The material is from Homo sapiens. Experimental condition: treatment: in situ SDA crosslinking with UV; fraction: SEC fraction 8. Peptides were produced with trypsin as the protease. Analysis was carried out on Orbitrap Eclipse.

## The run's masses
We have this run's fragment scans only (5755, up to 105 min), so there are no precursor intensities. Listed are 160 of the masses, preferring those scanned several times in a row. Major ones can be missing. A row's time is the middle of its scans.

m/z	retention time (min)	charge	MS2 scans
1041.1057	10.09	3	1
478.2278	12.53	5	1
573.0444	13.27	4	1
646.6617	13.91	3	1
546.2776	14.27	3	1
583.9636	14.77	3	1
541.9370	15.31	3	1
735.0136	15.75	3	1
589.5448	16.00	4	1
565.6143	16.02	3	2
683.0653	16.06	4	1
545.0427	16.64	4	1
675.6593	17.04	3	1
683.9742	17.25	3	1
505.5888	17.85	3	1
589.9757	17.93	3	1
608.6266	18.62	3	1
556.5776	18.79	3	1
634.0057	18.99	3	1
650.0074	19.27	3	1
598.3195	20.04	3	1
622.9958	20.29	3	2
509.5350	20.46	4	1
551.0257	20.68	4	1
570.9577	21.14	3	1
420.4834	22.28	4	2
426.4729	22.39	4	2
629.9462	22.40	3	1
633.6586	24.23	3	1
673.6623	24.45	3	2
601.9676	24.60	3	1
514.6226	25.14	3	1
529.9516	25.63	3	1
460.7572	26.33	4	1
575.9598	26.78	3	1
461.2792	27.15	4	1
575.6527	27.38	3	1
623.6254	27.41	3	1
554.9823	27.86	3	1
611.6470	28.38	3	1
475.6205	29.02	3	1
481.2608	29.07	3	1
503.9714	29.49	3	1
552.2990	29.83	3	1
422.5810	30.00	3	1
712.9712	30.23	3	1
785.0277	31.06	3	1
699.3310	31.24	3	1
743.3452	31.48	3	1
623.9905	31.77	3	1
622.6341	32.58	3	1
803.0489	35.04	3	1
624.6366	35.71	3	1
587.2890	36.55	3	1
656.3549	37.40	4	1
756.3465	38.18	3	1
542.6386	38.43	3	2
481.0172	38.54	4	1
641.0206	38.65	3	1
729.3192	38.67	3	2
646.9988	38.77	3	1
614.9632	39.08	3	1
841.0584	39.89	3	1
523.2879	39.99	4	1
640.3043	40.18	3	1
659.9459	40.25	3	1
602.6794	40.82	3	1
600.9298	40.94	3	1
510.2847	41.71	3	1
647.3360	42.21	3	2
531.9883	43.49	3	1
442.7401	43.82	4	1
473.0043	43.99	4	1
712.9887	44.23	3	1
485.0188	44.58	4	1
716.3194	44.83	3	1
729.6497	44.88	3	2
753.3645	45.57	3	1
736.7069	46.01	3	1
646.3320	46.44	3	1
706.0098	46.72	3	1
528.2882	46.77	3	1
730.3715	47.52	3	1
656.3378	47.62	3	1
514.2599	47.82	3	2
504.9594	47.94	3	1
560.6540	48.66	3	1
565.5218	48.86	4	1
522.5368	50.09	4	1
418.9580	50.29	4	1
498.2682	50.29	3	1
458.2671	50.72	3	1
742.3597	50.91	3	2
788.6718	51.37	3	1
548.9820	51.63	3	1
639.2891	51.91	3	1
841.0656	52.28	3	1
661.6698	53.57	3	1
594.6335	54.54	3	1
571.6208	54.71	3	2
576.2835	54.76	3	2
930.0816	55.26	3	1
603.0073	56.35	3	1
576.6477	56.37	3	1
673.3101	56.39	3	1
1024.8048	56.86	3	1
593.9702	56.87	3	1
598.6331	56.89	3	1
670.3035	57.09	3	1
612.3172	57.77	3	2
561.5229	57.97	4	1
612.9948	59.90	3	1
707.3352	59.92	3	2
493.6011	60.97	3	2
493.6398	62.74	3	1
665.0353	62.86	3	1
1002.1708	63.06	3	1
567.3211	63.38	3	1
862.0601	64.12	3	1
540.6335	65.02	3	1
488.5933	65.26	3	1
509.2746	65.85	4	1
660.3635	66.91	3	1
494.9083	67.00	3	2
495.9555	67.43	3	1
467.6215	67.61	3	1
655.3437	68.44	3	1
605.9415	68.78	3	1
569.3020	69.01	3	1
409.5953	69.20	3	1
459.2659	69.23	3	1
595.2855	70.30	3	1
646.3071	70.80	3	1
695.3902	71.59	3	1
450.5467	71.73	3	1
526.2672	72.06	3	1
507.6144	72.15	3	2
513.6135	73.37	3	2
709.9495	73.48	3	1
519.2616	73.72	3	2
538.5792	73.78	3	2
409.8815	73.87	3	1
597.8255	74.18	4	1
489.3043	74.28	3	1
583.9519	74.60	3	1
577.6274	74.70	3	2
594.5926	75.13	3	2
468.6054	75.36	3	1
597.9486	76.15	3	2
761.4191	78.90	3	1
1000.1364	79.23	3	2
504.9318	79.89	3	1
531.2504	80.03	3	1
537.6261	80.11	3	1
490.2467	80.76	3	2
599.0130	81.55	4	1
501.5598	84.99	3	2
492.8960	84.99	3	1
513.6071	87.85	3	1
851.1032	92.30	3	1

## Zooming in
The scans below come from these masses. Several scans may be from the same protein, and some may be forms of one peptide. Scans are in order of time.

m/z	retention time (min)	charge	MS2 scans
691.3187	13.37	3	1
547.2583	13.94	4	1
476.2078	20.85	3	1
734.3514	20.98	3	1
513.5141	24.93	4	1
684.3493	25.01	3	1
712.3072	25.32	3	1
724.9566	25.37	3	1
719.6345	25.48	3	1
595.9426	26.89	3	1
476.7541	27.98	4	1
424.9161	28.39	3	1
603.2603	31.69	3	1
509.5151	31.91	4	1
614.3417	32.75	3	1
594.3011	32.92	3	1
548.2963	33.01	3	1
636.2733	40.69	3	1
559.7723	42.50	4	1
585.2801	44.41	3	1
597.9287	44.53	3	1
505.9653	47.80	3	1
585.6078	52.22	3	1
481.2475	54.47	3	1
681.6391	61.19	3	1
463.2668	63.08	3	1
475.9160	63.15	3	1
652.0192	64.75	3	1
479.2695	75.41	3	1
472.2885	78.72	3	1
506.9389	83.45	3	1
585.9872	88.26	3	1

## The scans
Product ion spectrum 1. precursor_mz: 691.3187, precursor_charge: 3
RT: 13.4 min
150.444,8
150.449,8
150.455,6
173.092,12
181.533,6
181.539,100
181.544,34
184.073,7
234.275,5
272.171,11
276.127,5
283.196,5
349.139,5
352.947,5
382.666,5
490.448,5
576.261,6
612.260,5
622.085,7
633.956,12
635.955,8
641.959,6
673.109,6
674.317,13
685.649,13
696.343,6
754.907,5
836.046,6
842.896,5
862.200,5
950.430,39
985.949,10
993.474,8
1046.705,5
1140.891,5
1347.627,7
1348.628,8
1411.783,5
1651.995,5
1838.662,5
Assignment: TASEQAHPQEPAESAHEPR (fairly confident, 90%)
Source protein: A-kinase anchor protein 12 (AKAP12, Q02952)
Peaks accounted for: 272.17 = y2; 696.34 = y6; 993.47 = y9; 1347.63 = y12; 674.32 = y12(2+); 633.96 = y17(3+); 985.95 = y18(2+); 173.09 = b2; 950.43 = b9; 685.65 = precursor-NH3(3+); 1348.63 = y12+i

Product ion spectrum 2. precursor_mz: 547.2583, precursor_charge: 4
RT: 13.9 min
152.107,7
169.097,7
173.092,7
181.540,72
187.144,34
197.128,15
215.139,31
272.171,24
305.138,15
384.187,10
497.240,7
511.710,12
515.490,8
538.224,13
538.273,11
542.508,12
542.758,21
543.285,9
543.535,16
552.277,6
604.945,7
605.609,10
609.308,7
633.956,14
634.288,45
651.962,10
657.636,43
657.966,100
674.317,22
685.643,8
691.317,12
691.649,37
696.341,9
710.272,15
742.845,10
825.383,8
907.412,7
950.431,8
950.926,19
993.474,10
Relative to scan 1, this peptide measures about 114.07 Da heavier. Recurring here: scan 1's y2, y6, y9 and y12(2+).
Assignment: LTASEQ(deam)AHPQEPAESAHEPR (fairly confident, 95%)
Source protein: A-kinase anchor protein 12 (AKAP12, Q02952)
Peaks accounted for: 272.17 = y2; 538.27 = y4; 609.31 = y5; 696.34 = y6; 825.38 = y7; 993.47 = y9; 497.24 = y9(2+); 674.32 = y12(2+); 742.85 = y13(2+); 907.41 = y16(2+); 950.93 = y17(2+); 634.29 = y17(3+); 657.97 = y18(3+); 691.65 = y19(3+); 215.14 = b2; 384.19 = y3-NH3; 197.13 = b2-H2O; 187.14 = a2; 542.76 = precursor-H2O(4+); 169.10 = internal-PA; 173.09 = internal-TA

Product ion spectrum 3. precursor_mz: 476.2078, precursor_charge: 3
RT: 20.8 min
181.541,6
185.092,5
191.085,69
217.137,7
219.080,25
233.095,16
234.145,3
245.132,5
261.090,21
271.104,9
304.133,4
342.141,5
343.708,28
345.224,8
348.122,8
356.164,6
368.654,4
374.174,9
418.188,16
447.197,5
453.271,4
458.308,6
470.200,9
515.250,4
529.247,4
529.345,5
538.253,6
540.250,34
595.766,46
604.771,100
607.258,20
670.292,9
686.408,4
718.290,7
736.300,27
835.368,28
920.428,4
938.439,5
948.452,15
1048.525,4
Assignment: SMEMLVEHQAHD (confident, 99%)
Source protein: 26S proteasome non-ATPase regulatory subunit 13 (PSMD13, Q9UNM6)
Peaks accounted for: 271.10 = y2; 342.14 = y3; 470.20 = y4; 607.26 = y5; 304.13 = y5(2+); 736.30 = y6; 368.65 = y6(2+); 835.37 = y7; 418.19 = y7(2+); 948.45 = y8; 540.25 = y9(2+); 604.77 = y10(2+); 670.29 = y11(2+); 447.20 = y11(3+); 219.08 = b2; 348.12 = b3; 718.29 = y6-H2O; 595.77 = y10-H2O(2+); 191.09 = a2; 217.14 = internal-ML-CO; 233.10 = internal-ME-CO; 245.13 = internal-ML; 261.09 = internal-ME; 356.16 = internal-EML-H2O; 374.17 = internal-EML

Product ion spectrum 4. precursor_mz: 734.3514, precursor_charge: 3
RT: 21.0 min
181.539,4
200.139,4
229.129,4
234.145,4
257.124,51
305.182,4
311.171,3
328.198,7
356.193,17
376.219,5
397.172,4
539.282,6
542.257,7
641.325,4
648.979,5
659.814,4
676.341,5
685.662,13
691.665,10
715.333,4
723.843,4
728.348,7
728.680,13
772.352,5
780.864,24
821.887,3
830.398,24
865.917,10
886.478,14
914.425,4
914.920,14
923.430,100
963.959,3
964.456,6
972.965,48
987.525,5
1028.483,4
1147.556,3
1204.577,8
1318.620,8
Assignment: GAQVN(deam)AVNQNGC(cam)TPLHYAASK (confident, 99%)
Source protein: 26S proteasome non-ATPase regulatory subunit 10 (PSMD10, O75832)
Peaks accounted for: 234.15 = y2; 305.18 = y3; 376.22 = y4; 539.28 = y5; 676.34 = y6; 886.48 = y8; 987.53 = y9; 1147.56 = y10; 1204.58 = y11; 1318.62 = y12; 659.81 = y12(2+); 723.84 = y13(2+); 780.86 = y14(2+); 830.40 = y15(2+); 865.92 = y16(2+); 923.43 = y17(2+); 972.97 = y18(2+); 648.98 = y18(3+); 691.67 = y19(3+); 257.12 = b3; 356.19 = b4; 542.26 = b6; 641.33 = b7; 715.33 = y13-NH3(2+); 772.35 = y14-NH3(2+); 821.89 = y15-NH3(2+); 914.43 = y17-H2O(2+); 914.92 = y17-NH3(2+); 963.96 = y18-H2O(2+); 964.46 = y18-NH3(2+); 1028.48 = y19-NH3(2+); 229.13 = a3; 328.20 = a4; 728.35 = precursor-H2O(3+); 728.68 = precursor-NH3(3+)

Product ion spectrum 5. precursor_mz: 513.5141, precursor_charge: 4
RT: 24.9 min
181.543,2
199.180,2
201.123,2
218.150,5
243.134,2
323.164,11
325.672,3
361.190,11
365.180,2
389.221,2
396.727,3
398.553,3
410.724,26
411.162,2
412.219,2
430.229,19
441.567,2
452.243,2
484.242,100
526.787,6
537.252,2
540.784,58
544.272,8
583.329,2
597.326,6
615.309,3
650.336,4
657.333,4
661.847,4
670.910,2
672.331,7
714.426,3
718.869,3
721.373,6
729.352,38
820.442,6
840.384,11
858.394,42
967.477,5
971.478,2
Assignment: NRHEIAVM(ox)LLEGGANPDAK (confident, 99%)
Source protein: 26S proteasome non-ATPase regulatory subunit 10 (PSMD10, O75832)
Peaks accounted for: 218.15 = y2; 430.23 = y4; 544.27 = y5; 615.31 = y6; 672.33 = y7; 729.35 = y8; 365.18 = y8(2+); 858.39 = y9; 971.48 = y10; 537.25 = b4; 650.34 = b5; 325.67 = b5(2+); 721.37 = b6; 361.19 = b6(2+); 820.44 = b7; 410.72 = b7(2+); 967.48 = b8; 484.24 = b8(2+); 323.16 = b8(3+); 540.78 = b9(2+); 597.33 = b10(2+); 398.55 = b10(3+); 661.85 = b11(2+); 441.57 = b11(3+); 718.87 = b13(2+); 201.12 = y2-NH3; 412.22 = y4-H2O; 840.38 = y9-H2O; 243.13 = internal-EI

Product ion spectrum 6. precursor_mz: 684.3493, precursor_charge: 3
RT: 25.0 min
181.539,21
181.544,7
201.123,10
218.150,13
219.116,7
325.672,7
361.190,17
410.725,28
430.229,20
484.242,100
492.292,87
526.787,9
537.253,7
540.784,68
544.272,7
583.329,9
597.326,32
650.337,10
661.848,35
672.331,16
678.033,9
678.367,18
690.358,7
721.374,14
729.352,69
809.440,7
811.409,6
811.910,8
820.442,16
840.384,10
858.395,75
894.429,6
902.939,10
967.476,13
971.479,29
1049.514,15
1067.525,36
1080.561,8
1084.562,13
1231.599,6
The same neutral mass as scan 5, at another charge and at about the same time. Recurring here: scan 5's b11(2+), y2, y4, y5, y7, y8, y9 and y10.
Assignment: NRHEIAVM(ox)LLEGGANPDAK (confident, 99%)
Source protein: 26S proteasome non-ATPase regulatory subunit 10 (PSMD10, O75832)
Peaks accounted for: 218.15 = y2; 430.23 = y4; 544.27 = y5; 672.33 = y7; 729.35 = y8; 858.40 = y9; 971.48 = y10; 1084.56 = y11; 1231.60 = y12; 537.25 = b4; 650.34 = b5; 325.67 = b5(2+); 721.37 = b6; 361.19 = b6(2+); 820.44 = b7; 410.73 = b7(2+); 967.48 = b8; 484.24 = b8(2+); 1080.56 = b9; 540.78 = b9(2+); 597.33 = b10(2+); 661.85 = b11(2+); 690.36 = b12(2+); 811.41 = b15(2+); 201.12 = y2-NH3; 840.38 = y9-H2O; 811.91 = b15(2+)+i

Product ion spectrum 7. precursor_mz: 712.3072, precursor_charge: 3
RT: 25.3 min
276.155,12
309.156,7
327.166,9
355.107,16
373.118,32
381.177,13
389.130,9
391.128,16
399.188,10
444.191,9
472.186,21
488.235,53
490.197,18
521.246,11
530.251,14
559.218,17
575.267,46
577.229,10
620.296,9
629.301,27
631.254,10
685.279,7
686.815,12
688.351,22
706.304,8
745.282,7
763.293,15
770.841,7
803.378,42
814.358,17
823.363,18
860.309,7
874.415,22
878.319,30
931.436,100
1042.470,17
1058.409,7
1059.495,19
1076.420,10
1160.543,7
Assignment: ETC(cam)VSGEDPTQGADLSPDEK (confident, 99%)
Source protein: A-kinase anchor protein 12 (AKAP12, Q02952)
Peaks accounted for: 276.16 = y2; 488.24 = y4; 575.27 = y5; 688.35 = y6; 803.38 = y7; 874.42 = y8; 931.44 = y9; 1059.50 = y10; 530.25 = y10(2+); 1160.54 = y11; 629.30 = y12(2+); 686.82 = y13(2+); 823.36 = y16(2+); 391.13 = b3; 490.20 = b4; 577.23 = b5; 763.29 = b7; 878.32 = b8; 1076.42 = b10; 1042.47 = y10-NH3; 521.25 = y10-H2O(2+); 620.30 = y12-H2O(2+); 770.84 = y15-H2O(2+); 814.36 = y16-H2O(2+); 373.12 = b3-H2O; 472.19 = b4-H2O; 559.22 = b5-H2O; 745.28 = b7-H2O; 860.31 = b8-H2O; 1058.41 = b10-H2O; 706.30 = precursor-H2O(3+); 309.16 = internal-PTQ-H2O; 327.17 = internal-PTQ; 389.13 = internal-SGED

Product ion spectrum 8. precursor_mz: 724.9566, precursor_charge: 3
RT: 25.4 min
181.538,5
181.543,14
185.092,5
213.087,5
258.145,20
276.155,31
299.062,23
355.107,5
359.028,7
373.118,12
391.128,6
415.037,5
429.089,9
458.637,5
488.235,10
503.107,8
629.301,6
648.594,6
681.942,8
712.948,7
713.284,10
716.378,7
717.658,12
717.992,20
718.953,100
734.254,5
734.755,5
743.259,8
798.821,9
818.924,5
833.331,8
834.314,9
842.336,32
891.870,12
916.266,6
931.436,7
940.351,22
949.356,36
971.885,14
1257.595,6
Assignment: ETC(cam)VSGEDPTQGADLSPDEK + a calcium ion in place of two protons (+37.947 Da) (site open) (tentative, 40%)
Source protein: A-kinase anchor protein 12 (AKAP12, Q02952), if the peptide is right
Peaks accounted for: 276.16 = y2; 488.24 = y4; 931.44 = y9; 1257.60 = y12; 629.30 = y12(2+); 798.82 = y15(2+); 842.34 = y16(2+); 891.87 = y17(2+); 971.89 = y18(2+); 681.94 = y19(3+); 391.13 = b3; 916.27 = b8; 258.15 = y2-H2O; 833.33 = y16-H2O(2+); 213.09 = b2-H2O; 373.12 = b3-H2O; 718.95 = precursor-H2O(3+); 185.09 = internal-SP

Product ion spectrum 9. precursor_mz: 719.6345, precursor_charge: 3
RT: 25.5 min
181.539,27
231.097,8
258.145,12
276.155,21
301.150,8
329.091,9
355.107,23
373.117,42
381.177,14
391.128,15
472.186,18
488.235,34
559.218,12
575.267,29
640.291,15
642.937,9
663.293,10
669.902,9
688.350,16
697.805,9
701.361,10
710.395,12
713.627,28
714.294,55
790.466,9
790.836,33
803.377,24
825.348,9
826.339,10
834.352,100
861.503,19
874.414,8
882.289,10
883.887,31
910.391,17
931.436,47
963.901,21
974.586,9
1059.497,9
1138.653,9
Relative to scan 7, this peptide measures about 21.98 Da heavier. Shared peaks include that scan's y2, y4, y5, y6, y7, y8, y9 and y10. Shifted by that mass, divided by the ion's charge: that scan's y13(2+) to 697.81, y16(2+) to 834.35.
Assignment: ETC(cam)VSGEDPTQGADLSPDEK and a sodium ion in place of a proton (+21.982 Da), position not fixed by the fragments (fairly confident, 90%)
Source protein: A-kinase anchor protein 12 (AKAP12, Q02952)
Peaks accounted for: 276.16 = y2; 488.24 = y4; 575.27 = y5; 688.35 = y6; 803.38 = y7; 874.41 = y8; 931.44 = y9; 1059.50 = y10; 697.81 = y13(2+); 790.84 = y15(2+); 834.35 = y16(2+); 883.89 = y17(2+); 963.90 = y18(2+); 642.94 = y18(3+); 231.10 = b2; 391.13 = b3; 258.15 = y2-H2O; 825.35 = y16-H2O(2+); 373.12 = b3-H2O; 472.19 = b4-H2O; 559.22 = b5-H2O; 882.29 = b8-H2O; 713.63 = precursor-H2O(3+)

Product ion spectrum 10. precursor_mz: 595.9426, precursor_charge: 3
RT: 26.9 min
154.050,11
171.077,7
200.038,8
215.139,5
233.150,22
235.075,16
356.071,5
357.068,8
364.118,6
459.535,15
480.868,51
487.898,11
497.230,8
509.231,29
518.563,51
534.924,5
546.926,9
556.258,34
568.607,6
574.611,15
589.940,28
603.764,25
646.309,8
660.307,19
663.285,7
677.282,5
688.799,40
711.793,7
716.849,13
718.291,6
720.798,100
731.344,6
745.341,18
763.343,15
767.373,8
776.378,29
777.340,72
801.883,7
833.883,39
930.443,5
Assignment: SM(ox)EM(ox)LVEHQAHDILT (fairly confident, 90%)
Source protein: 26S proteasome non-ATPase regulatory subunit 13 (PSMD13, Q9UNM6)
Peaks accounted for: 233.15 = y2; 776.38 = y13(2+); 235.08 = b2; 364.12 = b3; 663.29 = b11(2+); 720.80 = b12(2+); 777.34 = b13(2+); 833.88 = b14(2+); 215.14 = y2-H2O; 767.37 = y13-H2O(2+); 171.08 = b2-CH4SO; 711.79 = b12-H2O(2+); 574.61 = precursor-CH4SO(3+); 589.94 = precursor-H2O(3+)

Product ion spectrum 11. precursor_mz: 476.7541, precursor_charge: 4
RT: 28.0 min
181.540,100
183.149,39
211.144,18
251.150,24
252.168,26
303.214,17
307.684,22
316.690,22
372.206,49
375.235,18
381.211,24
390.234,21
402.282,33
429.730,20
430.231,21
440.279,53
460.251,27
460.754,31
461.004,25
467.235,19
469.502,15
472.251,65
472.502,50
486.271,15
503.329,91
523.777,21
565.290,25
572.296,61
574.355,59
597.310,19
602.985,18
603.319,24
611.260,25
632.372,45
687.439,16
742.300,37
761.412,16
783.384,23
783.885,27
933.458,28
Assignment: PIKPM(ox)QFLGDEETVRK (confident, 98%)
Source protein: Phosphoglycerate mutase 1 (PGAM1, P18669)
Peaks accounted for: 303.21 = y2; 402.28 = y3; 503.33 = y4; 252.17 = y4(2+); 632.37 = y5; 316.69 = y5(2+); 761.41 = y6; 381.21 = y6(2+); 933.46 = y8; 467.24 = y8(2+); 523.78 = y9(2+); 597.31 = y10(2+); 783.38 = y13(2+); 565.29 = y14(3+); 602.99 = y15(3+); 211.14 = b2; 429.73 = b7(2+); 486.27 = b8(2+); 572.30 = b10(2+); 307.68 = y5-H2O(2+); 372.21 = y6-H2O(2+); 183.15 = a2; 460.75 = precursor-CH4SO(4+); 472.25 = precursor-H2O(4+); 472.50 = precursor-NH3(4+); 430.23 = b7(2+)+i; 461.00 = precursor-CH4SO(4+)+i; 603.32 = y15(3+)+i; 783.89 = y13(2+)+i

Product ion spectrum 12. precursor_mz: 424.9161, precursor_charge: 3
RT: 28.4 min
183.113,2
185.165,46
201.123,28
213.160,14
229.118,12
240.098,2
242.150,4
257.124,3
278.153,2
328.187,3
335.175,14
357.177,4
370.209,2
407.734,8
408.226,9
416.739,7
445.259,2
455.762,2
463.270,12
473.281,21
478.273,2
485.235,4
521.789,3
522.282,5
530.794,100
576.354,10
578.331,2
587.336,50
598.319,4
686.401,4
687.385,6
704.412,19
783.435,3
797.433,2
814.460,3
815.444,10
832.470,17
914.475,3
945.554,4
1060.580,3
Assignment: VLDLQQIKGMK (confident, 99%)
Source protein: 26S proteasome non-ATPase regulatory subunit 13 (PSMD13, Q9UNM6)
Peaks accounted for: 278.15 = y2; 335.18 = y3; 463.27 = y4; 576.35 = y5; 704.41 = y6; 832.47 = y7; 416.74 = y7(2+); 945.55 = y8; 473.28 = y8(2+); 1060.58 = y9; 530.79 = y9(2+); 587.34 = y10(2+); 213.16 = b2; 328.19 = b3; 445.26 = y4-H2O; 687.39 = y6-NH3; 815.44 = y7-NH3; 408.23 = y7-NH3(2+); 521.79 = y9-H2O(2+); 522.28 = y9-NH3(2+); 578.33 = y10-H2O(2+); 185.17 = a2; 201.12 = internal-LD-CO; 229.12 = internal-LD; 242.15 = internal-LQ; 257.12 = internal-QQ; 357.18 = internal-DLQ; 370.21 = internal-LQQ; 485.24 = internal-DLQQ

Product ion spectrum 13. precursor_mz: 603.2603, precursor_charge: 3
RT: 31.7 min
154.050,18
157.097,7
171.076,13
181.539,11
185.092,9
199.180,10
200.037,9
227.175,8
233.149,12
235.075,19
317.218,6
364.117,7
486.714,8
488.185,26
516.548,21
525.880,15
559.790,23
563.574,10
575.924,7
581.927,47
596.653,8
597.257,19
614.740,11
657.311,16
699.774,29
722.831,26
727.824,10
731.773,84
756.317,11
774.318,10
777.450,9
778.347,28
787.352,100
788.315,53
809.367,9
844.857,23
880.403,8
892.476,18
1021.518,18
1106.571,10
Relative to scan 10, this peptide measures about 21.95 Da heavier. Recurring here: scan 10's b2, b3 and y2. Shifted by that mass, divided by the ion's charge: that scan's b12(2+) to 731.77, b13(2+) to 788.32, b14(2+) to 844.86, y13(2+) to 787.35.
Assignment: SM(ox)EMLVEHQAHDILT + a calcium ion in place of two protons (+37.947 Da) (site open) (fairly confident, 90%)
Source protein: 26S proteasome non-ATPase regulatory subunit 13 (PSMD13, Q9UNM6)
Peaks accounted for: 233.15 = y2; 486.71 = y8(2+); 657.31 = y11(2+); 722.83 = y12(2+); 787.35 = y13(2+); 235.08 = b2; 364.12 = b3; 731.77 = b12(2+); 788.32 = b13(2+); 844.86 = b14(2+); 778.35 = y13-H2O(2+); 171.08 = b2-CH4SO; 581.93 = precursor-CH4SO(3+); 597.26 = precursor-H2O(3+); 199.18 = internal-IL-CO; 227.18 = internal-IL

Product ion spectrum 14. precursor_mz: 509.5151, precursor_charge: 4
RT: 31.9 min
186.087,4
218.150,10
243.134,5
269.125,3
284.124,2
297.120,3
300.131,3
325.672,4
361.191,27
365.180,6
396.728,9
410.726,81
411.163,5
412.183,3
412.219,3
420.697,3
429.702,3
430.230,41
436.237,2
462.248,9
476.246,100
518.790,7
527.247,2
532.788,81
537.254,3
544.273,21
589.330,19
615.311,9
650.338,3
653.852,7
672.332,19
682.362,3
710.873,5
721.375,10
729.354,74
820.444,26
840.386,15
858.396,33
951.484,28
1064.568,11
Against scan 6, this peptide measures about 15.99 Da lighter. The peaks in common include scan 6's b7, b7(2+), y2, y4, y5, y7, y8 and y9. Shifted by that mass, divided by the ion's charge: scan 6's b8 to 951.48, b8(2+) to 476.25, b9 to 1064.57, b9(2+) to 532.79, b10(2+) to 589.33.
Assignment: NRHEIAVMLLEGGANPDAK (confident, 99%)
Source protein: 26S proteasome non-ATPase regulatory subunit 10 (PSMD10, O75832)
Peaks accounted for: 218.15 = y2; 430.23 = y4; 544.27 = y5; 615.31 = y6; 672.33 = y7; 729.35 = y8; 365.18 = y8(2+); 858.40 = y9; 429.70 = y9(2+); 537.25 = b4; 650.34 = b5; 325.67 = b5(2+); 721.38 = b6; 361.19 = b6(2+); 820.44 = b7; 410.73 = b7(2+); 951.48 = b8; 476.25 = b8(2+); 1064.57 = b9; 532.79 = b9(2+); 589.33 = b10(2+); 653.85 = b11(2+); 436.24 = b11(3+); 682.36 = b12(2+); 710.87 = b13(2+); 412.22 = y4-H2O; 527.25 = y5-NH3; 840.39 = y9-H2O; 420.70 = y9-H2O(2+); 186.09 = internal-AN; 243.13 = internal-EI; 284.12 = internal-PDA; 300.13 = internal-GGAN

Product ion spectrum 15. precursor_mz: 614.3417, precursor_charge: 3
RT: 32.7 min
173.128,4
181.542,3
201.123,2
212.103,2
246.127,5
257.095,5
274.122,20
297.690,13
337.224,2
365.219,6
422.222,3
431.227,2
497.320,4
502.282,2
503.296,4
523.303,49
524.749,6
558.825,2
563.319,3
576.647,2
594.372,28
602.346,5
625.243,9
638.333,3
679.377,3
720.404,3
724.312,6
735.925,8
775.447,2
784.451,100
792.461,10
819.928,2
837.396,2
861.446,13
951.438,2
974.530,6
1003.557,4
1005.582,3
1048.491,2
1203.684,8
Assignment: LC(cam)PPGIPTPGSGLPPPRK (fairly confident, 90%)
Source protein: Multifunctional protein CAD (CAD, P27708)
Peaks accounted for: 497.32 = y4; 594.37 = y5; 297.69 = y5(2+); 1005.58 = y10; 503.30 = y10(2+); 1203.68 = y12; 602.35 = y12(2+); 735.93 = y15(2+); 784.45 = y16(2+); 523.30 = y16(3+); 576.65 = y17(3+); 274.12 = b2; 638.33 = b6; 775.45 = y16-H2O(2+); 246.13 = a2; 365.22 = internal-PPGI; 563.32 = internal-PPGIPT

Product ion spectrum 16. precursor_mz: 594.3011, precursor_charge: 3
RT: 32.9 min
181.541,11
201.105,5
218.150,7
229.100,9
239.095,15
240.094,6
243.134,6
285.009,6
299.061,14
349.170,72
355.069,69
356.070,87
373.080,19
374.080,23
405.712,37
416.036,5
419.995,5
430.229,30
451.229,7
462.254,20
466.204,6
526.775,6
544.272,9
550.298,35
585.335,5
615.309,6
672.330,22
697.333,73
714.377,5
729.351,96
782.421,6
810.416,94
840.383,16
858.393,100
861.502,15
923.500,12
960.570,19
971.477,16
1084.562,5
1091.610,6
Against scan 6, this peptide measures about 270.14 Da lighter. The peaks in common include that scan's y2, y4, y5, y7, y8, y9, y10 and y11. Shifted by that mass, divided by the ion's charge: scan 6's b6 to 451.23 (b4 here), b7 to 550.30 (b5 here), b8 to 697.33 (b6 here), b8(2+) to 349.17 (b6(2+) here), b9 to 810.42 (b7 here).
Assignment: HEIAVM(ox)LLEGGANPDAK (confident, 99%)
Source protein: 26S proteasome non-ATPase regulatory subunit 10 (PSMD10, O75832)
Peaks accounted for: 218.15 = y2; 430.23 = y4; 544.27 = y5; 615.31 = y6; 672.33 = y7; 729.35 = y8; 858.39 = y9; 971.48 = y10; 1084.56 = y11; 451.23 = b4; 550.30 = b5; 697.33 = b6; 349.17 = b6(2+); 810.42 = b7; 405.71 = b7(2+); 923.50 = b8; 462.25 = b8(2+); 526.78 = b9(2+); 840.38 = y9-H2O; 782.42 = a7; 243.13 = internal-EI

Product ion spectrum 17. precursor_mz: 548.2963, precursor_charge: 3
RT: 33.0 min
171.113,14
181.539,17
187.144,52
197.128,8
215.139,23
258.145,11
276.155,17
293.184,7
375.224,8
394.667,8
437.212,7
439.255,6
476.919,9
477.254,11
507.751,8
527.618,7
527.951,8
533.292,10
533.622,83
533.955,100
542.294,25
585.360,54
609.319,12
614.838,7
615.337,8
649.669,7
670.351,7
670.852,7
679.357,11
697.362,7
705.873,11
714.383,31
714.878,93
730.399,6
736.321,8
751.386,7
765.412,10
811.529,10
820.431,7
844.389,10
Assignment: TLAEHQQLIPLVEK with an aluminium ion in place of three protons (+23.958 Da) (unlocalised) (tentative, 40%)
Source protein: Ubiquitin carboxyl-terminal hydrolase isozyme L5 (UCHL5, Q9Y5K5), if the peptide is right
Peaks accounted for: 276.16 = y2; 375.22 = y3; 585.36 = y5; 293.18 = y5(2+); 811.53 = y7; 679.36 = y11(2+); 714.88 = y12(2+); 476.92 = y12(3+); 215.14 = b2; 258.15 = y2-H2O; 670.35 = y11-H2O(2+); 705.87 = y12-H2O(2+); 197.13 = b2-H2O; 187.14 = a2; 542.29 = precursor-H2O(3+); 439.26 = internal-PLVE; 477.25 = y12(3+)+i; 670.85 = y11-H2O(2+)+i

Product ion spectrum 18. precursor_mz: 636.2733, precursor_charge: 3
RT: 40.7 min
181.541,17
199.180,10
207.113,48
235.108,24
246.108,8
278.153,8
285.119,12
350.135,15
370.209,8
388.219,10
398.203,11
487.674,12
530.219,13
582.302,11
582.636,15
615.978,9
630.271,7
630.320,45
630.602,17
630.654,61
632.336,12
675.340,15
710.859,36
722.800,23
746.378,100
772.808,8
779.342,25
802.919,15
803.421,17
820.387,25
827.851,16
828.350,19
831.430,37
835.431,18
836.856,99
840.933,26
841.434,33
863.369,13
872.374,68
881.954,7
Assignment: YADLTEDQLPSC(cam)ESLK, carrying a calcium ion in place of two protons (+37.947 Da) at an undetermined site (tentative, 40%)
Source protein: Phosphoglycerate mutase 1 (PGAM1, P18669), if the peptide is right
Peaks accounted for: 820.39 = y7; 722.80 = y12(2+); 779.34 = y13(2+); 836.86 = y14(2+); 872.37 = y15(2+); 235.11 = b2; 350.14 = b3; 827.85 = y14-H2O(2+); 828.35 = y14-NH3(2+); 863.37 = y15-H2O(2+); 207.11 = a2; 630.27 = precursor-H2O(3+); 630.60 = precursor-NH3(3+)

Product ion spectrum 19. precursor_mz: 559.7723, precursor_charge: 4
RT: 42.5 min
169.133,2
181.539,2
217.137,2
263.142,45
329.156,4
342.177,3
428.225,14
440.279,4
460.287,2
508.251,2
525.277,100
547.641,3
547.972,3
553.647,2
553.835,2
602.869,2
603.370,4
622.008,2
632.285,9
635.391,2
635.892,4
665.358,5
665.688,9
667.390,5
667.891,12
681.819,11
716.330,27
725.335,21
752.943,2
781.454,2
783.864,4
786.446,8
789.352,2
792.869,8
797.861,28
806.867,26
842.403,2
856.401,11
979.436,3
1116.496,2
Assignment: TSAKEEDAFHFVSYVPVN(-nh3)GR (tentative, 40%)
Source protein: Ubiquitin carboxyl-terminal hydrolase isozyme L5 (UCHL5, Q9Y5K5), if the peptide is right
Peaks accounted for: 329.16 = y3; 428.23 = y4; 525.28 = y5; 263.14 = y5(2+); 979.44 = b9; 1116.50 = b10; 632.29 = b11(2+); 681.82 = b12(2+); 725.34 = b13(2+); 806.87 = b14(2+); 856.40 = b15(2+); 508.25 = y5-NH3; 716.33 = b13-H2O(2+); 797.86 = b14-H2O(2+)

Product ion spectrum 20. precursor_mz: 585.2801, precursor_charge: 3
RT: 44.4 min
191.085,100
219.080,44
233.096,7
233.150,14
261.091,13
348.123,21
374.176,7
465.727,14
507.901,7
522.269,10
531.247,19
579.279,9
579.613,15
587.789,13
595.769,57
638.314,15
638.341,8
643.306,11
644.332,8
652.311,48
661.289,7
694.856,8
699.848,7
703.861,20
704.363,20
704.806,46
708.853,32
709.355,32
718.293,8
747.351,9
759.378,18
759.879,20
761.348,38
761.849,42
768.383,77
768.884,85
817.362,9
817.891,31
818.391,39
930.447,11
Compared with scan 10, this peptide measures about 31.99 Da lighter. The peaks in common include scan 10's y2. Shifted by that mass, divided by the ion's charge: that scan's b12(2+) to 704.81, b13(2+) to 761.35, b14(2+) to 817.89.
Assignment: SMEMLVEHQAHDILT (fairly confident, 90%)
Source protein: 26S proteasome non-ATPase regulatory subunit 13 (PSMD13, Q9UNM6)
Peaks accounted for: 233.15 = y2; 638.34 = y11(2+); 703.86 = y12(2+); 768.38 = y13(2+); 219.08 = b2; 348.12 = b3; 704.81 = b12(2+); 761.35 = b13(2+); 817.89 = b14(2+); 694.86 = y12-H2O(2+); 759.38 = y13-H2O(2+); 191.09 = a2; 579.28 = precursor-H2O(3+); 579.61 = precursor-NH3(3+); 233.10 = internal-ME-CO; 261.09 = internal-ME; 374.18 = internal-EML; 704.36 = y12(2+)+i; 759.88 = y13-H2O(2+)+i; 761.85 = b13(2+)+i; 768.88 = y13(2+)+i; 818.39 = b14(2+)+i

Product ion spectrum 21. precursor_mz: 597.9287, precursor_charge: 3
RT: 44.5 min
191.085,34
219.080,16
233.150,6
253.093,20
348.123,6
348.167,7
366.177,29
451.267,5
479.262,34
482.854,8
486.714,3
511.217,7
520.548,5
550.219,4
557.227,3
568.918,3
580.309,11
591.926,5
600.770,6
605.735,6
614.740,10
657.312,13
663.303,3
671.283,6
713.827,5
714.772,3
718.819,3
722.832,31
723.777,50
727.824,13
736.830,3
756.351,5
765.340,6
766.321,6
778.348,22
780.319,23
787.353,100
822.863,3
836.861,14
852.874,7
Compared with scan 13, the neutral mass is about 15.99 Da lighter. Recurring here: scan 13's y2, y8(2+), y11(2+), y12(2+) and y13(2+). Moved by the same mass, divided by the ion's charge: that scan's b2 to 219.08, b3 to 348.12, b12(2+) to 723.78, b13(2+) to 780.32, b14(2+) to 836.86.
Assignment: SMEMLVEHQAHDILT with a calcium ion in place of two protons (+37.947 Da); the site is not settled (fairly confident, 90%)
Source protein: 26S proteasome non-ATPase regulatory subunit 13 (PSMD13, Q9UNM6)
Peaks accounted for: 233.15 = y2; 486.71 = y8(2+); 600.77 = y10(2+); 657.31 = y11(2+); 722.83 = y12(2+); 787.35 = y13(2+); 852.87 = y14(2+); 568.92 = y14(3+); 219.08 = b2; 348.12 = b3; 723.78 = b12(2+); 780.32 = b13(2+); 836.86 = b14(2+); 713.83 = y12-H2O(2+); 778.35 = y13-H2O(2+); 714.77 = b12-H2O(2+); 191.09 = a2; 591.93 = precursor-H2O(3+); 348.17 = internal-VEH-H2O; 366.18 = internal-VEH; 479.26 = internal-LVEH

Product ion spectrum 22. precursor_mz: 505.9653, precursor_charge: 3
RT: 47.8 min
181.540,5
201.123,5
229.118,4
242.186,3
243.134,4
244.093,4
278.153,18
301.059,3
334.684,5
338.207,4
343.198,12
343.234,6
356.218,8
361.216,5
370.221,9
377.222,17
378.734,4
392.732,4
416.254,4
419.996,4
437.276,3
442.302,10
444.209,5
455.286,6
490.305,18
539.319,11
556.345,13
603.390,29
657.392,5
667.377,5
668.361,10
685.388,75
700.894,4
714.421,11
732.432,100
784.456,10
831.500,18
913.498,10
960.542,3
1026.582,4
Assignment: KITVNEVELLVMK (confident, 99%)
Source protein: 26S proteasome non-ATPase regulatory subunit 13 (PSMD13, Q9UNM6)
Peaks accounted for: 278.15 = y2; 377.22 = y3; 490.31 = y4; 603.39 = y5; 732.43 = y6; 831.50 = y7; 416.25 = y7(2+); 960.54 = y8; 242.19 = b2; 343.23 = b3; 442.30 = b4; 556.35 = b5; 685.39 = b6; 343.20 = b6(2+); 784.46 = b7; 392.73 = b7(2+); 913.50 = b8; 1026.58 = b9; 714.42 = y6-H2O; 539.32 = b5-NH3; 667.38 = b6-H2O; 668.36 = b6-NH3; 334.68 = b6-NH3(2+); 657.39 = a6; 201.12 = internal-TV; 229.12 = internal-EV; 243.13 = internal-EL; 244.09 = internal-NE; 338.21 = internal-ELL-H2O; 356.22 = internal-ELL; 444.21 = internal-TVNE; 455.29 = internal-VELL

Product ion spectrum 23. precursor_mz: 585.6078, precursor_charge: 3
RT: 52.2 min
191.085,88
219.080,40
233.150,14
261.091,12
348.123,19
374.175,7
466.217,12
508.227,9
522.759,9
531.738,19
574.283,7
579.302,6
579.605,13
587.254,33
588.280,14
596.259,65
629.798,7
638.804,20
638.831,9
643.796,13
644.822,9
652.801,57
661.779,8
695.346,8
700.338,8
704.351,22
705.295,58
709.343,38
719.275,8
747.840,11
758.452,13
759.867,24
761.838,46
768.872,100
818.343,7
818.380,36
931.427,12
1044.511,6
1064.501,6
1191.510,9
Against scan 20, this peptide measures about 0.98 Da heavier. The peaks in common include scan 20's b2, b3 and y2. Moved by the same mass, divided by the ion's charge: that scan's b12(2+) to 705.30, b13(2+) to 761.84, b14(2+) to 818.38, y11(2+) to 638.83, y12(2+) to 704.35.
Assignment: SMEMLVEHQ(deam)AHDILT (fairly confident, 90%)
Source protein: 26S proteasome non-ATPase regulatory subunit 13 (PSMD13, Q9UNM6)
Peaks accounted for: 233.15 = y2; 1064.50 = y9; 638.83 = y11(2+); 704.35 = y12(2+); 768.87 = y13(2+); 219.08 = b2; 348.12 = b3; 705.30 = b12(2+); 761.84 = b13(2+); 818.38 = b14(2+); 695.35 = y12-H2O(2+); 759.87 = y13-H2O(2+); 191.09 = a2; 579.61 = precursor-H2O(3+); 261.09 = internal-ME; 374.18 = internal-EML

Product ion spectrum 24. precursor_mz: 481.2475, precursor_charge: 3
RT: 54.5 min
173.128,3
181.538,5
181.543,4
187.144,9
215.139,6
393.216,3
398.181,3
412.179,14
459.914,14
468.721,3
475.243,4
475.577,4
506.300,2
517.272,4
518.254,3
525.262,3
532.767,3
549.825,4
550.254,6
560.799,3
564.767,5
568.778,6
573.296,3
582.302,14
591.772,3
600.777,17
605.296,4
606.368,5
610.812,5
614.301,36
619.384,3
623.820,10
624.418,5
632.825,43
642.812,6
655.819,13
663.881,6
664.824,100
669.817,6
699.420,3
Assignment: ITVNEVELLVM(ox)K and a calcium ion in place of two protons (+37.947 Da), position not fixed by the fragments (fairly confident, 90%)
Source protein: 26S proteasome non-ATPase regulatory subunit 13 (PSMD13, Q9UNM6)
Peaks accounted for: 393.22 = y3; 506.30 = y4; 619.38 = y5; 564.77 = y9(2+); 614.30 = y10(2+); 664.82 = y11(2+); 215.14 = b2; 532.77 = y9-CH4SO(2+); 582.30 = y10-CH4SO(2+); 605.30 = y10-H2O(2+); 632.83 = y11-CH4SO(2+); 655.82 = y11-H2O(2+); 187.14 = a2; 459.91 = precursor-CH4SO(3+); 475.24 = precursor-H2O(3+); 475.58 = precursor-H2O(3+)+i

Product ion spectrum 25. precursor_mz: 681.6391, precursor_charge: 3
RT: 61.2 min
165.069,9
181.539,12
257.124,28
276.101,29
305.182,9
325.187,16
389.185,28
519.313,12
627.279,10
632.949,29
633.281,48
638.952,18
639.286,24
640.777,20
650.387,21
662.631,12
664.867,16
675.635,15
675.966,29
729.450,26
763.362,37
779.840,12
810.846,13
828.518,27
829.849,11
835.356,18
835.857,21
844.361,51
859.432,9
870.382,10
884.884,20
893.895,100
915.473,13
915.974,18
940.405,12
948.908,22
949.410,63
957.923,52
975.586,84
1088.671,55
Assignment: GAQVEEIWSLEPENFEK and a calcium ion in place of two protons (+37.947 Da), position not fixed by the fragments (doubtful, 25%)
Source protein: Ubiquitin carboxyl-terminal hydrolase isozyme L5 (UCHL5, Q9Y5K5), if the peptide is right
Peaks accounted for: 763.36 = y6; 779.84 = y12(2+); 844.36 = y13(2+); 893.90 = y14(2+); 957.92 = y15(2+); 638.95 = y15(3+); 662.63 = y16(3+); 257.12 = b3; 835.36 = y13-H2O(2+); 884.88 = y14-H2O(2+); 949.41 = y15-NH3(2+); 675.64 = precursor-H2O(3+); 675.97 = precursor-NH3(3+); 639.29 = y15(3+)+i; 835.86 = y13-H2O(2+)+i

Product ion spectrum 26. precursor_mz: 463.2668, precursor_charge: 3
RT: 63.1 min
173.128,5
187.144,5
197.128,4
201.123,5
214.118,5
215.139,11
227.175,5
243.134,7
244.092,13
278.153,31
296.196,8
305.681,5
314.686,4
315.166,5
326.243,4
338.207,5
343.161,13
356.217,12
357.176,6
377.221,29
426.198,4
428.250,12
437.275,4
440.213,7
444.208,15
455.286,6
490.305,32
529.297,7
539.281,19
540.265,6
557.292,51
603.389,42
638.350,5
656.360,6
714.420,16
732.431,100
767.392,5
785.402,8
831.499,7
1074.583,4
Compared with scan 22, the neutral mass is about 128.10 Da lighter. Shared peaks include that scan's y2, y3, y4, y5, y6 and y7. Shifted by that mass: scan 22's b3 to 215.14 (b2 here), b5 to 428.25 (b4 here), b6 to 557.29 (b5 here), b7 to 656.36 (b6 here), b8 to 785.40 (b7 here).
Assignment: ITVNEVELLVMK (confident, 99%)
Source protein: 26S proteasome non-ATPase regulatory subunit 13 (PSMD13, Q9UNM6)
Peaks accounted for: 278.15 = y2; 377.22 = y3; 490.31 = y4; 603.39 = y5; 732.43 = y6; 831.50 = y7; 1074.58 = y9; 215.14 = b2; 428.25 = b4; 557.29 = b5; 656.36 = b6; 785.40 = b7; 714.42 = y6-H2O; 197.13 = b2-H2O; 296.20 = b3-H2O; 539.28 = b5-H2O; 540.27 = b5-NH3; 638.35 = b6-H2O; 767.39 = b7-H2O; 187.14 = a2; 529.30 = a5; 173.13 = internal-TV-CO; 201.12 = internal-TV; 214.12 = internal-VN; 227.18 = internal-LL; 243.13 = internal-EL; 244.09 = internal-NE; 315.17 = internal-TVN; 326.24 = internal-LLV; 338.21 = internal-ELL-H2O; 343.16 = internal-VNE; 356.22 = internal-ELL; 444.21 = internal-TVNE; 455.29 = internal-VELL

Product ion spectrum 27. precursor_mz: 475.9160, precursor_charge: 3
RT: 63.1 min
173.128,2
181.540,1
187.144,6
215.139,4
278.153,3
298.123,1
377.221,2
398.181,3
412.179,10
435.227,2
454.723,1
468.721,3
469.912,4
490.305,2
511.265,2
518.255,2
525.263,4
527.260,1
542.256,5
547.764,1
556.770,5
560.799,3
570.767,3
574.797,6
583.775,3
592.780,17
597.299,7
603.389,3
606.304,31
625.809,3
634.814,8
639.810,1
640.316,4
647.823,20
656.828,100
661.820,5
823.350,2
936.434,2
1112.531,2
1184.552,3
Relative to scan 24, the neutral mass is about 15.99 Da lighter. The peaks in common include that scan's b2. Shifted by that mass, divided by the ion's charge: scan 24's y3 to 377.22, y4 to 490.31, y5 to 603.39, y9(2+) to 556.77, y10(2+) to 606.30.
Assignment: ITVNEVELLVMK with a calcium ion in place of two protons (+37.947 Da) (unlocalised) (fairly confident, 90%)
Source protein: 26S proteasome non-ATPase regulatory subunit 13 (PSMD13, Q9UNM6)
Peaks accounted for: 278.15 = y2; 377.22 = y3; 490.31 = y4; 603.39 = y5; 435.23 = y7(2+); 1112.53 = y9; 556.77 = y9(2+); 606.30 = y10(2+); 656.83 = y11(2+); 215.14 = b2; 823.35 = b7; 936.43 = b8; 547.76 = y9-H2O(2+); 597.30 = y10-H2O(2+); 647.82 = y11-H2O(2+); 187.14 = a2; 469.91 = precursor-H2O(3+)

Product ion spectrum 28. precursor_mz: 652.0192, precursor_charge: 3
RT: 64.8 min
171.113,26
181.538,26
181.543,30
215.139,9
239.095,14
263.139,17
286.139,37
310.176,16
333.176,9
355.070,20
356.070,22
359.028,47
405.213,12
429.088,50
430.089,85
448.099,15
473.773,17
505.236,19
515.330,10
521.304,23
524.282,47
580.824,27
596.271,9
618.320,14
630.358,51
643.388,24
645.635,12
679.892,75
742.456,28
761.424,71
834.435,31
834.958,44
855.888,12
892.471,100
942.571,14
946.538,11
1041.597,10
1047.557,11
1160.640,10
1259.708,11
Assignment: GLDFYVVLGRPGFSIADK (confident, 99%)
Source protein: Large ribosomal subunit protein uL5 (RPL11, P62913)
Peaks accounted for: 333.18 = y3; 834.44 = y8; 1047.56 = y10; 524.28 = y10(2+); 1160.64 = y11; 580.82 = y11(2+); 1259.71 = y12; 630.36 = y12(2+); 679.89 = y13(2+); 761.42 = y14(2+); 834.96 = y15(2+); 892.47 = y16(2+); 171.11 = b2; 286.14 = b3; 596.27 = b5; 263.14 = internal-YV; 405.21 = internal-GFSI

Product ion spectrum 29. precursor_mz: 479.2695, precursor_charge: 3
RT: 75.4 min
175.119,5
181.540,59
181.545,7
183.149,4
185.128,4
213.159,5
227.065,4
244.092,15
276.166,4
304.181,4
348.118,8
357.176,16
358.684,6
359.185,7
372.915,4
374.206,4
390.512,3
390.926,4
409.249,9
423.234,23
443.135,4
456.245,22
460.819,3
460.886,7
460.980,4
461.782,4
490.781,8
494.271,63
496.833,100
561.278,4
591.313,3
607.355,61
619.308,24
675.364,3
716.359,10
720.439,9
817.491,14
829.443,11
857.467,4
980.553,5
Assignment: DQLVYPLLAFTR (confident, 99%)
Source protein: F-box only protein 7 (FBXO7, Q9Y3I1)
Peaks accounted for: 175.12 = y1; 276.17 = y2; 423.23 = y3; 494.27 = y4; 607.36 = y5; 304.18 = y5(2+); 720.44 = y6; 817.49 = y7; 409.25 = y7(2+); 980.55 = y8; 490.78 = y8(2+); 244.09 = b2; 357.18 = b3; 456.25 = b4; 619.31 = b5; 716.36 = b6; 829.44 = b7; 227.07 = b2-NH3; 591.31 = a5; 185.13 = internal-LA; 213.16 = internal-LV; 374.21 = internal-YPL

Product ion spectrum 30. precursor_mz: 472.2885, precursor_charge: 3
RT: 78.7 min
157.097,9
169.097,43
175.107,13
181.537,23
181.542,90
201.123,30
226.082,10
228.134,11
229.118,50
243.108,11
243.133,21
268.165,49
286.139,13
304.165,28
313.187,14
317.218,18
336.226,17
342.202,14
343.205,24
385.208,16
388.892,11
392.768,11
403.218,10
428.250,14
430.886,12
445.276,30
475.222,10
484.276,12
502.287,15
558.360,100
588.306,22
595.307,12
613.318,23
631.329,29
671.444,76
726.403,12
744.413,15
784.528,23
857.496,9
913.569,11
Assignment: TTTVVEIILQAVK (confident, 99%)
Source protein: DNA-binding protein SMUBP-2 (IGHMBP2, P38935)
Peaks accounted for: 317.22 = y3; 445.28 = y4; 558.36 = y5; 671.44 = y6; 336.23 = y6(2+); 784.53 = y7; 392.77 = y7(2+); 913.57 = y8; 403.22 = b4; 502.29 = b5; 631.33 = b6; 744.41 = b7; 857.50 = b8; 428.25 = y4-NH3; 286.14 = b3-H2O; 385.21 = b4-H2O; 484.28 = b5-H2O; 613.32 = b6-H2O; 726.40 = b7-H2O; 175.11 = a2; 201.12 = internal-TV; 229.12 = internal-VE; 243.13 = internal-EI; 313.19 = internal-LQA; 342.20 = internal-VEI

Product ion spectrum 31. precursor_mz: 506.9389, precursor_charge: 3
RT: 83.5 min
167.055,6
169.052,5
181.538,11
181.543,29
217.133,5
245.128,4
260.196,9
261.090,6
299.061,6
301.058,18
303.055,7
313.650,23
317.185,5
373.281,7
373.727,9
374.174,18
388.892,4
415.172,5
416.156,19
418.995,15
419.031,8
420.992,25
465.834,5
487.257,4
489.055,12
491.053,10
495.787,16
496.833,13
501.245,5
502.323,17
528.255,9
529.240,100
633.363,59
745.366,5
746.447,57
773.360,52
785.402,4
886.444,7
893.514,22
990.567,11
Assignment: HN(deam)YLPFIMELLK (fairly confident, 95%)
Source protein: Ubiquitin carboxyl-terminal hydrolase isozyme L5 (UCHL5, Q9Y5K5)
Peaks accounted for: 260.20 = y2; 373.28 = y3; 502.32 = y4; 633.36 = y5; 317.19 = y5(2+); 746.45 = y6; 373.73 = y6(2+); 893.51 = y7; 990.57 = y8; 495.79 = y8(2+); 416.16 = b3; 529.24 = b4; 313.65 = b5(2+); 773.36 = b6; 886.44 = b7; 501.25 = a4; 745.37 = a6; 217.13 = internal-PF-CO; 245.13 = internal-PF; 261.09 = internal-ME; 374.17 = internal-IME; 487.26 = internal-IMEL

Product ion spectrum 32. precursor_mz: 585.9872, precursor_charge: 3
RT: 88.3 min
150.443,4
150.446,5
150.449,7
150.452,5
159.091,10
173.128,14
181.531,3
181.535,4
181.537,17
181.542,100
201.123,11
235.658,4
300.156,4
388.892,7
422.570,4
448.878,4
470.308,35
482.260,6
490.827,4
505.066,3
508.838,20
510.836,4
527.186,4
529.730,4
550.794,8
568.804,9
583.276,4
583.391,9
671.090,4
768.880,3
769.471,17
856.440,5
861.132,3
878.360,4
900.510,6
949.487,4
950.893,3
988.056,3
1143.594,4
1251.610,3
Assignment: TVLDAIDQMWLPVVR (fairly confident, 90%)
Source protein: Phosphoglycerate mutase 1 (PGAM1, P18669) (or a close relative)
Peaks accounted for: 470.31 = y4; 235.66 = y4(2+); 583.39 = y5; 769.47 = y6; 900.51 = y7; 1143.59 = y9; 201.12 = b2; 856.44 = b8; 482.26 = b5-H2O; 173.13 = a2; 300.16 = internal-LDA; 159.09 = imm(W)

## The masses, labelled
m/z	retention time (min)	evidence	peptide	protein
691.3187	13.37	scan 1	TASEQAHPQEPAESAHEPR	AKAP12
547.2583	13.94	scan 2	LTASEQ(deam)AHPQEPAESAHEPR	AKAP12
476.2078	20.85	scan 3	SMEMLVEHQAHD	PSMD13
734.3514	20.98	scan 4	GAQVN(deam)AVNQNGC(cam)TPLHYAASK	PSMD10
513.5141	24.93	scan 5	NRHEIAVM(ox)LLEGGANPDAK	PSMD10
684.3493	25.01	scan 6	NRHEIAVM(ox)LLEGGANPDAK	PSMD10
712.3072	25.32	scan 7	ETC(cam)VSGEDPTQGADLSPDEK	AKAP12
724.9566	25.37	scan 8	ETC(cam)VSGEDPTQGADLSPDEK with a calcium ion in place of two protons (+37.947 Da) (unlocalised) (only a guess)	AKAP12, if the peptide is right
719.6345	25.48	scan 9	ETC(cam)VSGEDPTQGADLSPDEK, carrying a sodium ion in place of a proton (+21.982 Da) at an undetermined site	AKAP12
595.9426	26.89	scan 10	SM(ox)EM(ox)LVEHQAHDILT	PSMD13
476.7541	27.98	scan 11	PIKPM(ox)QFLGDEETVRK	PGAM1
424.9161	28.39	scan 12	VLDLQQIKGMK	PSMD13
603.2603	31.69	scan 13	SM(ox)EMLVEHQAHDILT, carrying a calcium ion in place of two protons (+37.947 Da) at an undetermined site	PSMD13
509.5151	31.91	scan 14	NRHEIAVMLLEGGANPDAK	PSMD10
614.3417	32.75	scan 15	LC(cam)PPGIPTPGSGLPPPRK	CAD
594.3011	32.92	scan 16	HEIAVM(ox)LLEGGANPDAK	PSMD10
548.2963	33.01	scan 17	TLAEHQQLIPLVEK with an aluminium ion in place of three protons (+23.958 Da) (unlocalised) (only a guess)	UCHL5, if the peptide is right
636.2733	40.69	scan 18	YADLTEDQLPSC(cam)ESLK + a calcium ion in place of two protons (+37.947 Da) (site open) (only a guess)	PGAM1, if the peptide is right
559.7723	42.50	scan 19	TSAKEEDAFHFVSYVPVN(-nh3)GR (only a guess)	UCHL5, if the peptide is right
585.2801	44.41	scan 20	SMEMLVEHQAHDILT	PSMD13
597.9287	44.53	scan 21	SMEMLVEHQAHDILT + a calcium ion in place of two protons (+37.947 Da) (site open)	PSMD13
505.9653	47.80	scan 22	KITVNEVELLVMK	PSMD13
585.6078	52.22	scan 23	SMEMLVEHQ(deam)AHDILT	PSMD13
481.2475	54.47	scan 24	ITVNEVELLVM(ox)K + a calcium ion in place of two protons (+37.947 Da) (site open)	PSMD13
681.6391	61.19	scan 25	GAQVEEIWSLEPENFEK + a calcium ion in place of two protons (+37.947 Da) (site open) (only a guess)	UCHL5, if the peptide is right
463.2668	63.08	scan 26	ITVNEVELLVMK	PSMD13
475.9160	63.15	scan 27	ITVNEVELLVMK, carrying a calcium ion in place of two protons (+37.947 Da) at an undetermined site	PSMD13
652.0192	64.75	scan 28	GLDFYVVLGRPGFSIADK	RPL11
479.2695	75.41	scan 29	DQLVYPLLAFTR	FBXO7
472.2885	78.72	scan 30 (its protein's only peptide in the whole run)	TTTVVEIILQAVK	IGHMBP2 (rests on one peptide)
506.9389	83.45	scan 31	HN(deam)YLPFIMELLK	UCHL5
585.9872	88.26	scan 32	TVLDAIDQMWLPVVR	PGAM1 (or a close relative)

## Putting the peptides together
- Scans 1, 2, 7 and 9: 3 peptides of A-kinase anchor protein 12 (AKAP12, Q02952). These scans cover residues 350-369 and 468-487 of its 1782 residues. Scan 8 may belong here too.
- Scans 3, 10, 12, 13, 20, 21, 22, 23, 24, 26 and 27: 5 peptides of 26S proteasome non-ATPase regulatory subunit 13 (PSMD13, Q9UNM6). These scans cover residues 301-313, 340-350 and 362-376 of its 376 residues.
- Scans 4, 5, 6, 14 and 16: 3 peptides of 26S proteasome non-ATPase regulatory subunit 10 (PSMD10, O75832). These scans cover residues 96-135 of its 226 residues.
- Scans 11 and 32: 2 peptides of Phosphoglycerate mutase 1 (PGAM1, P18669). These scans cover residues 69-83 and 226-241 of its 254 residues. 1 of the peptides could also come from a close relative. Scan 18 may belong here too.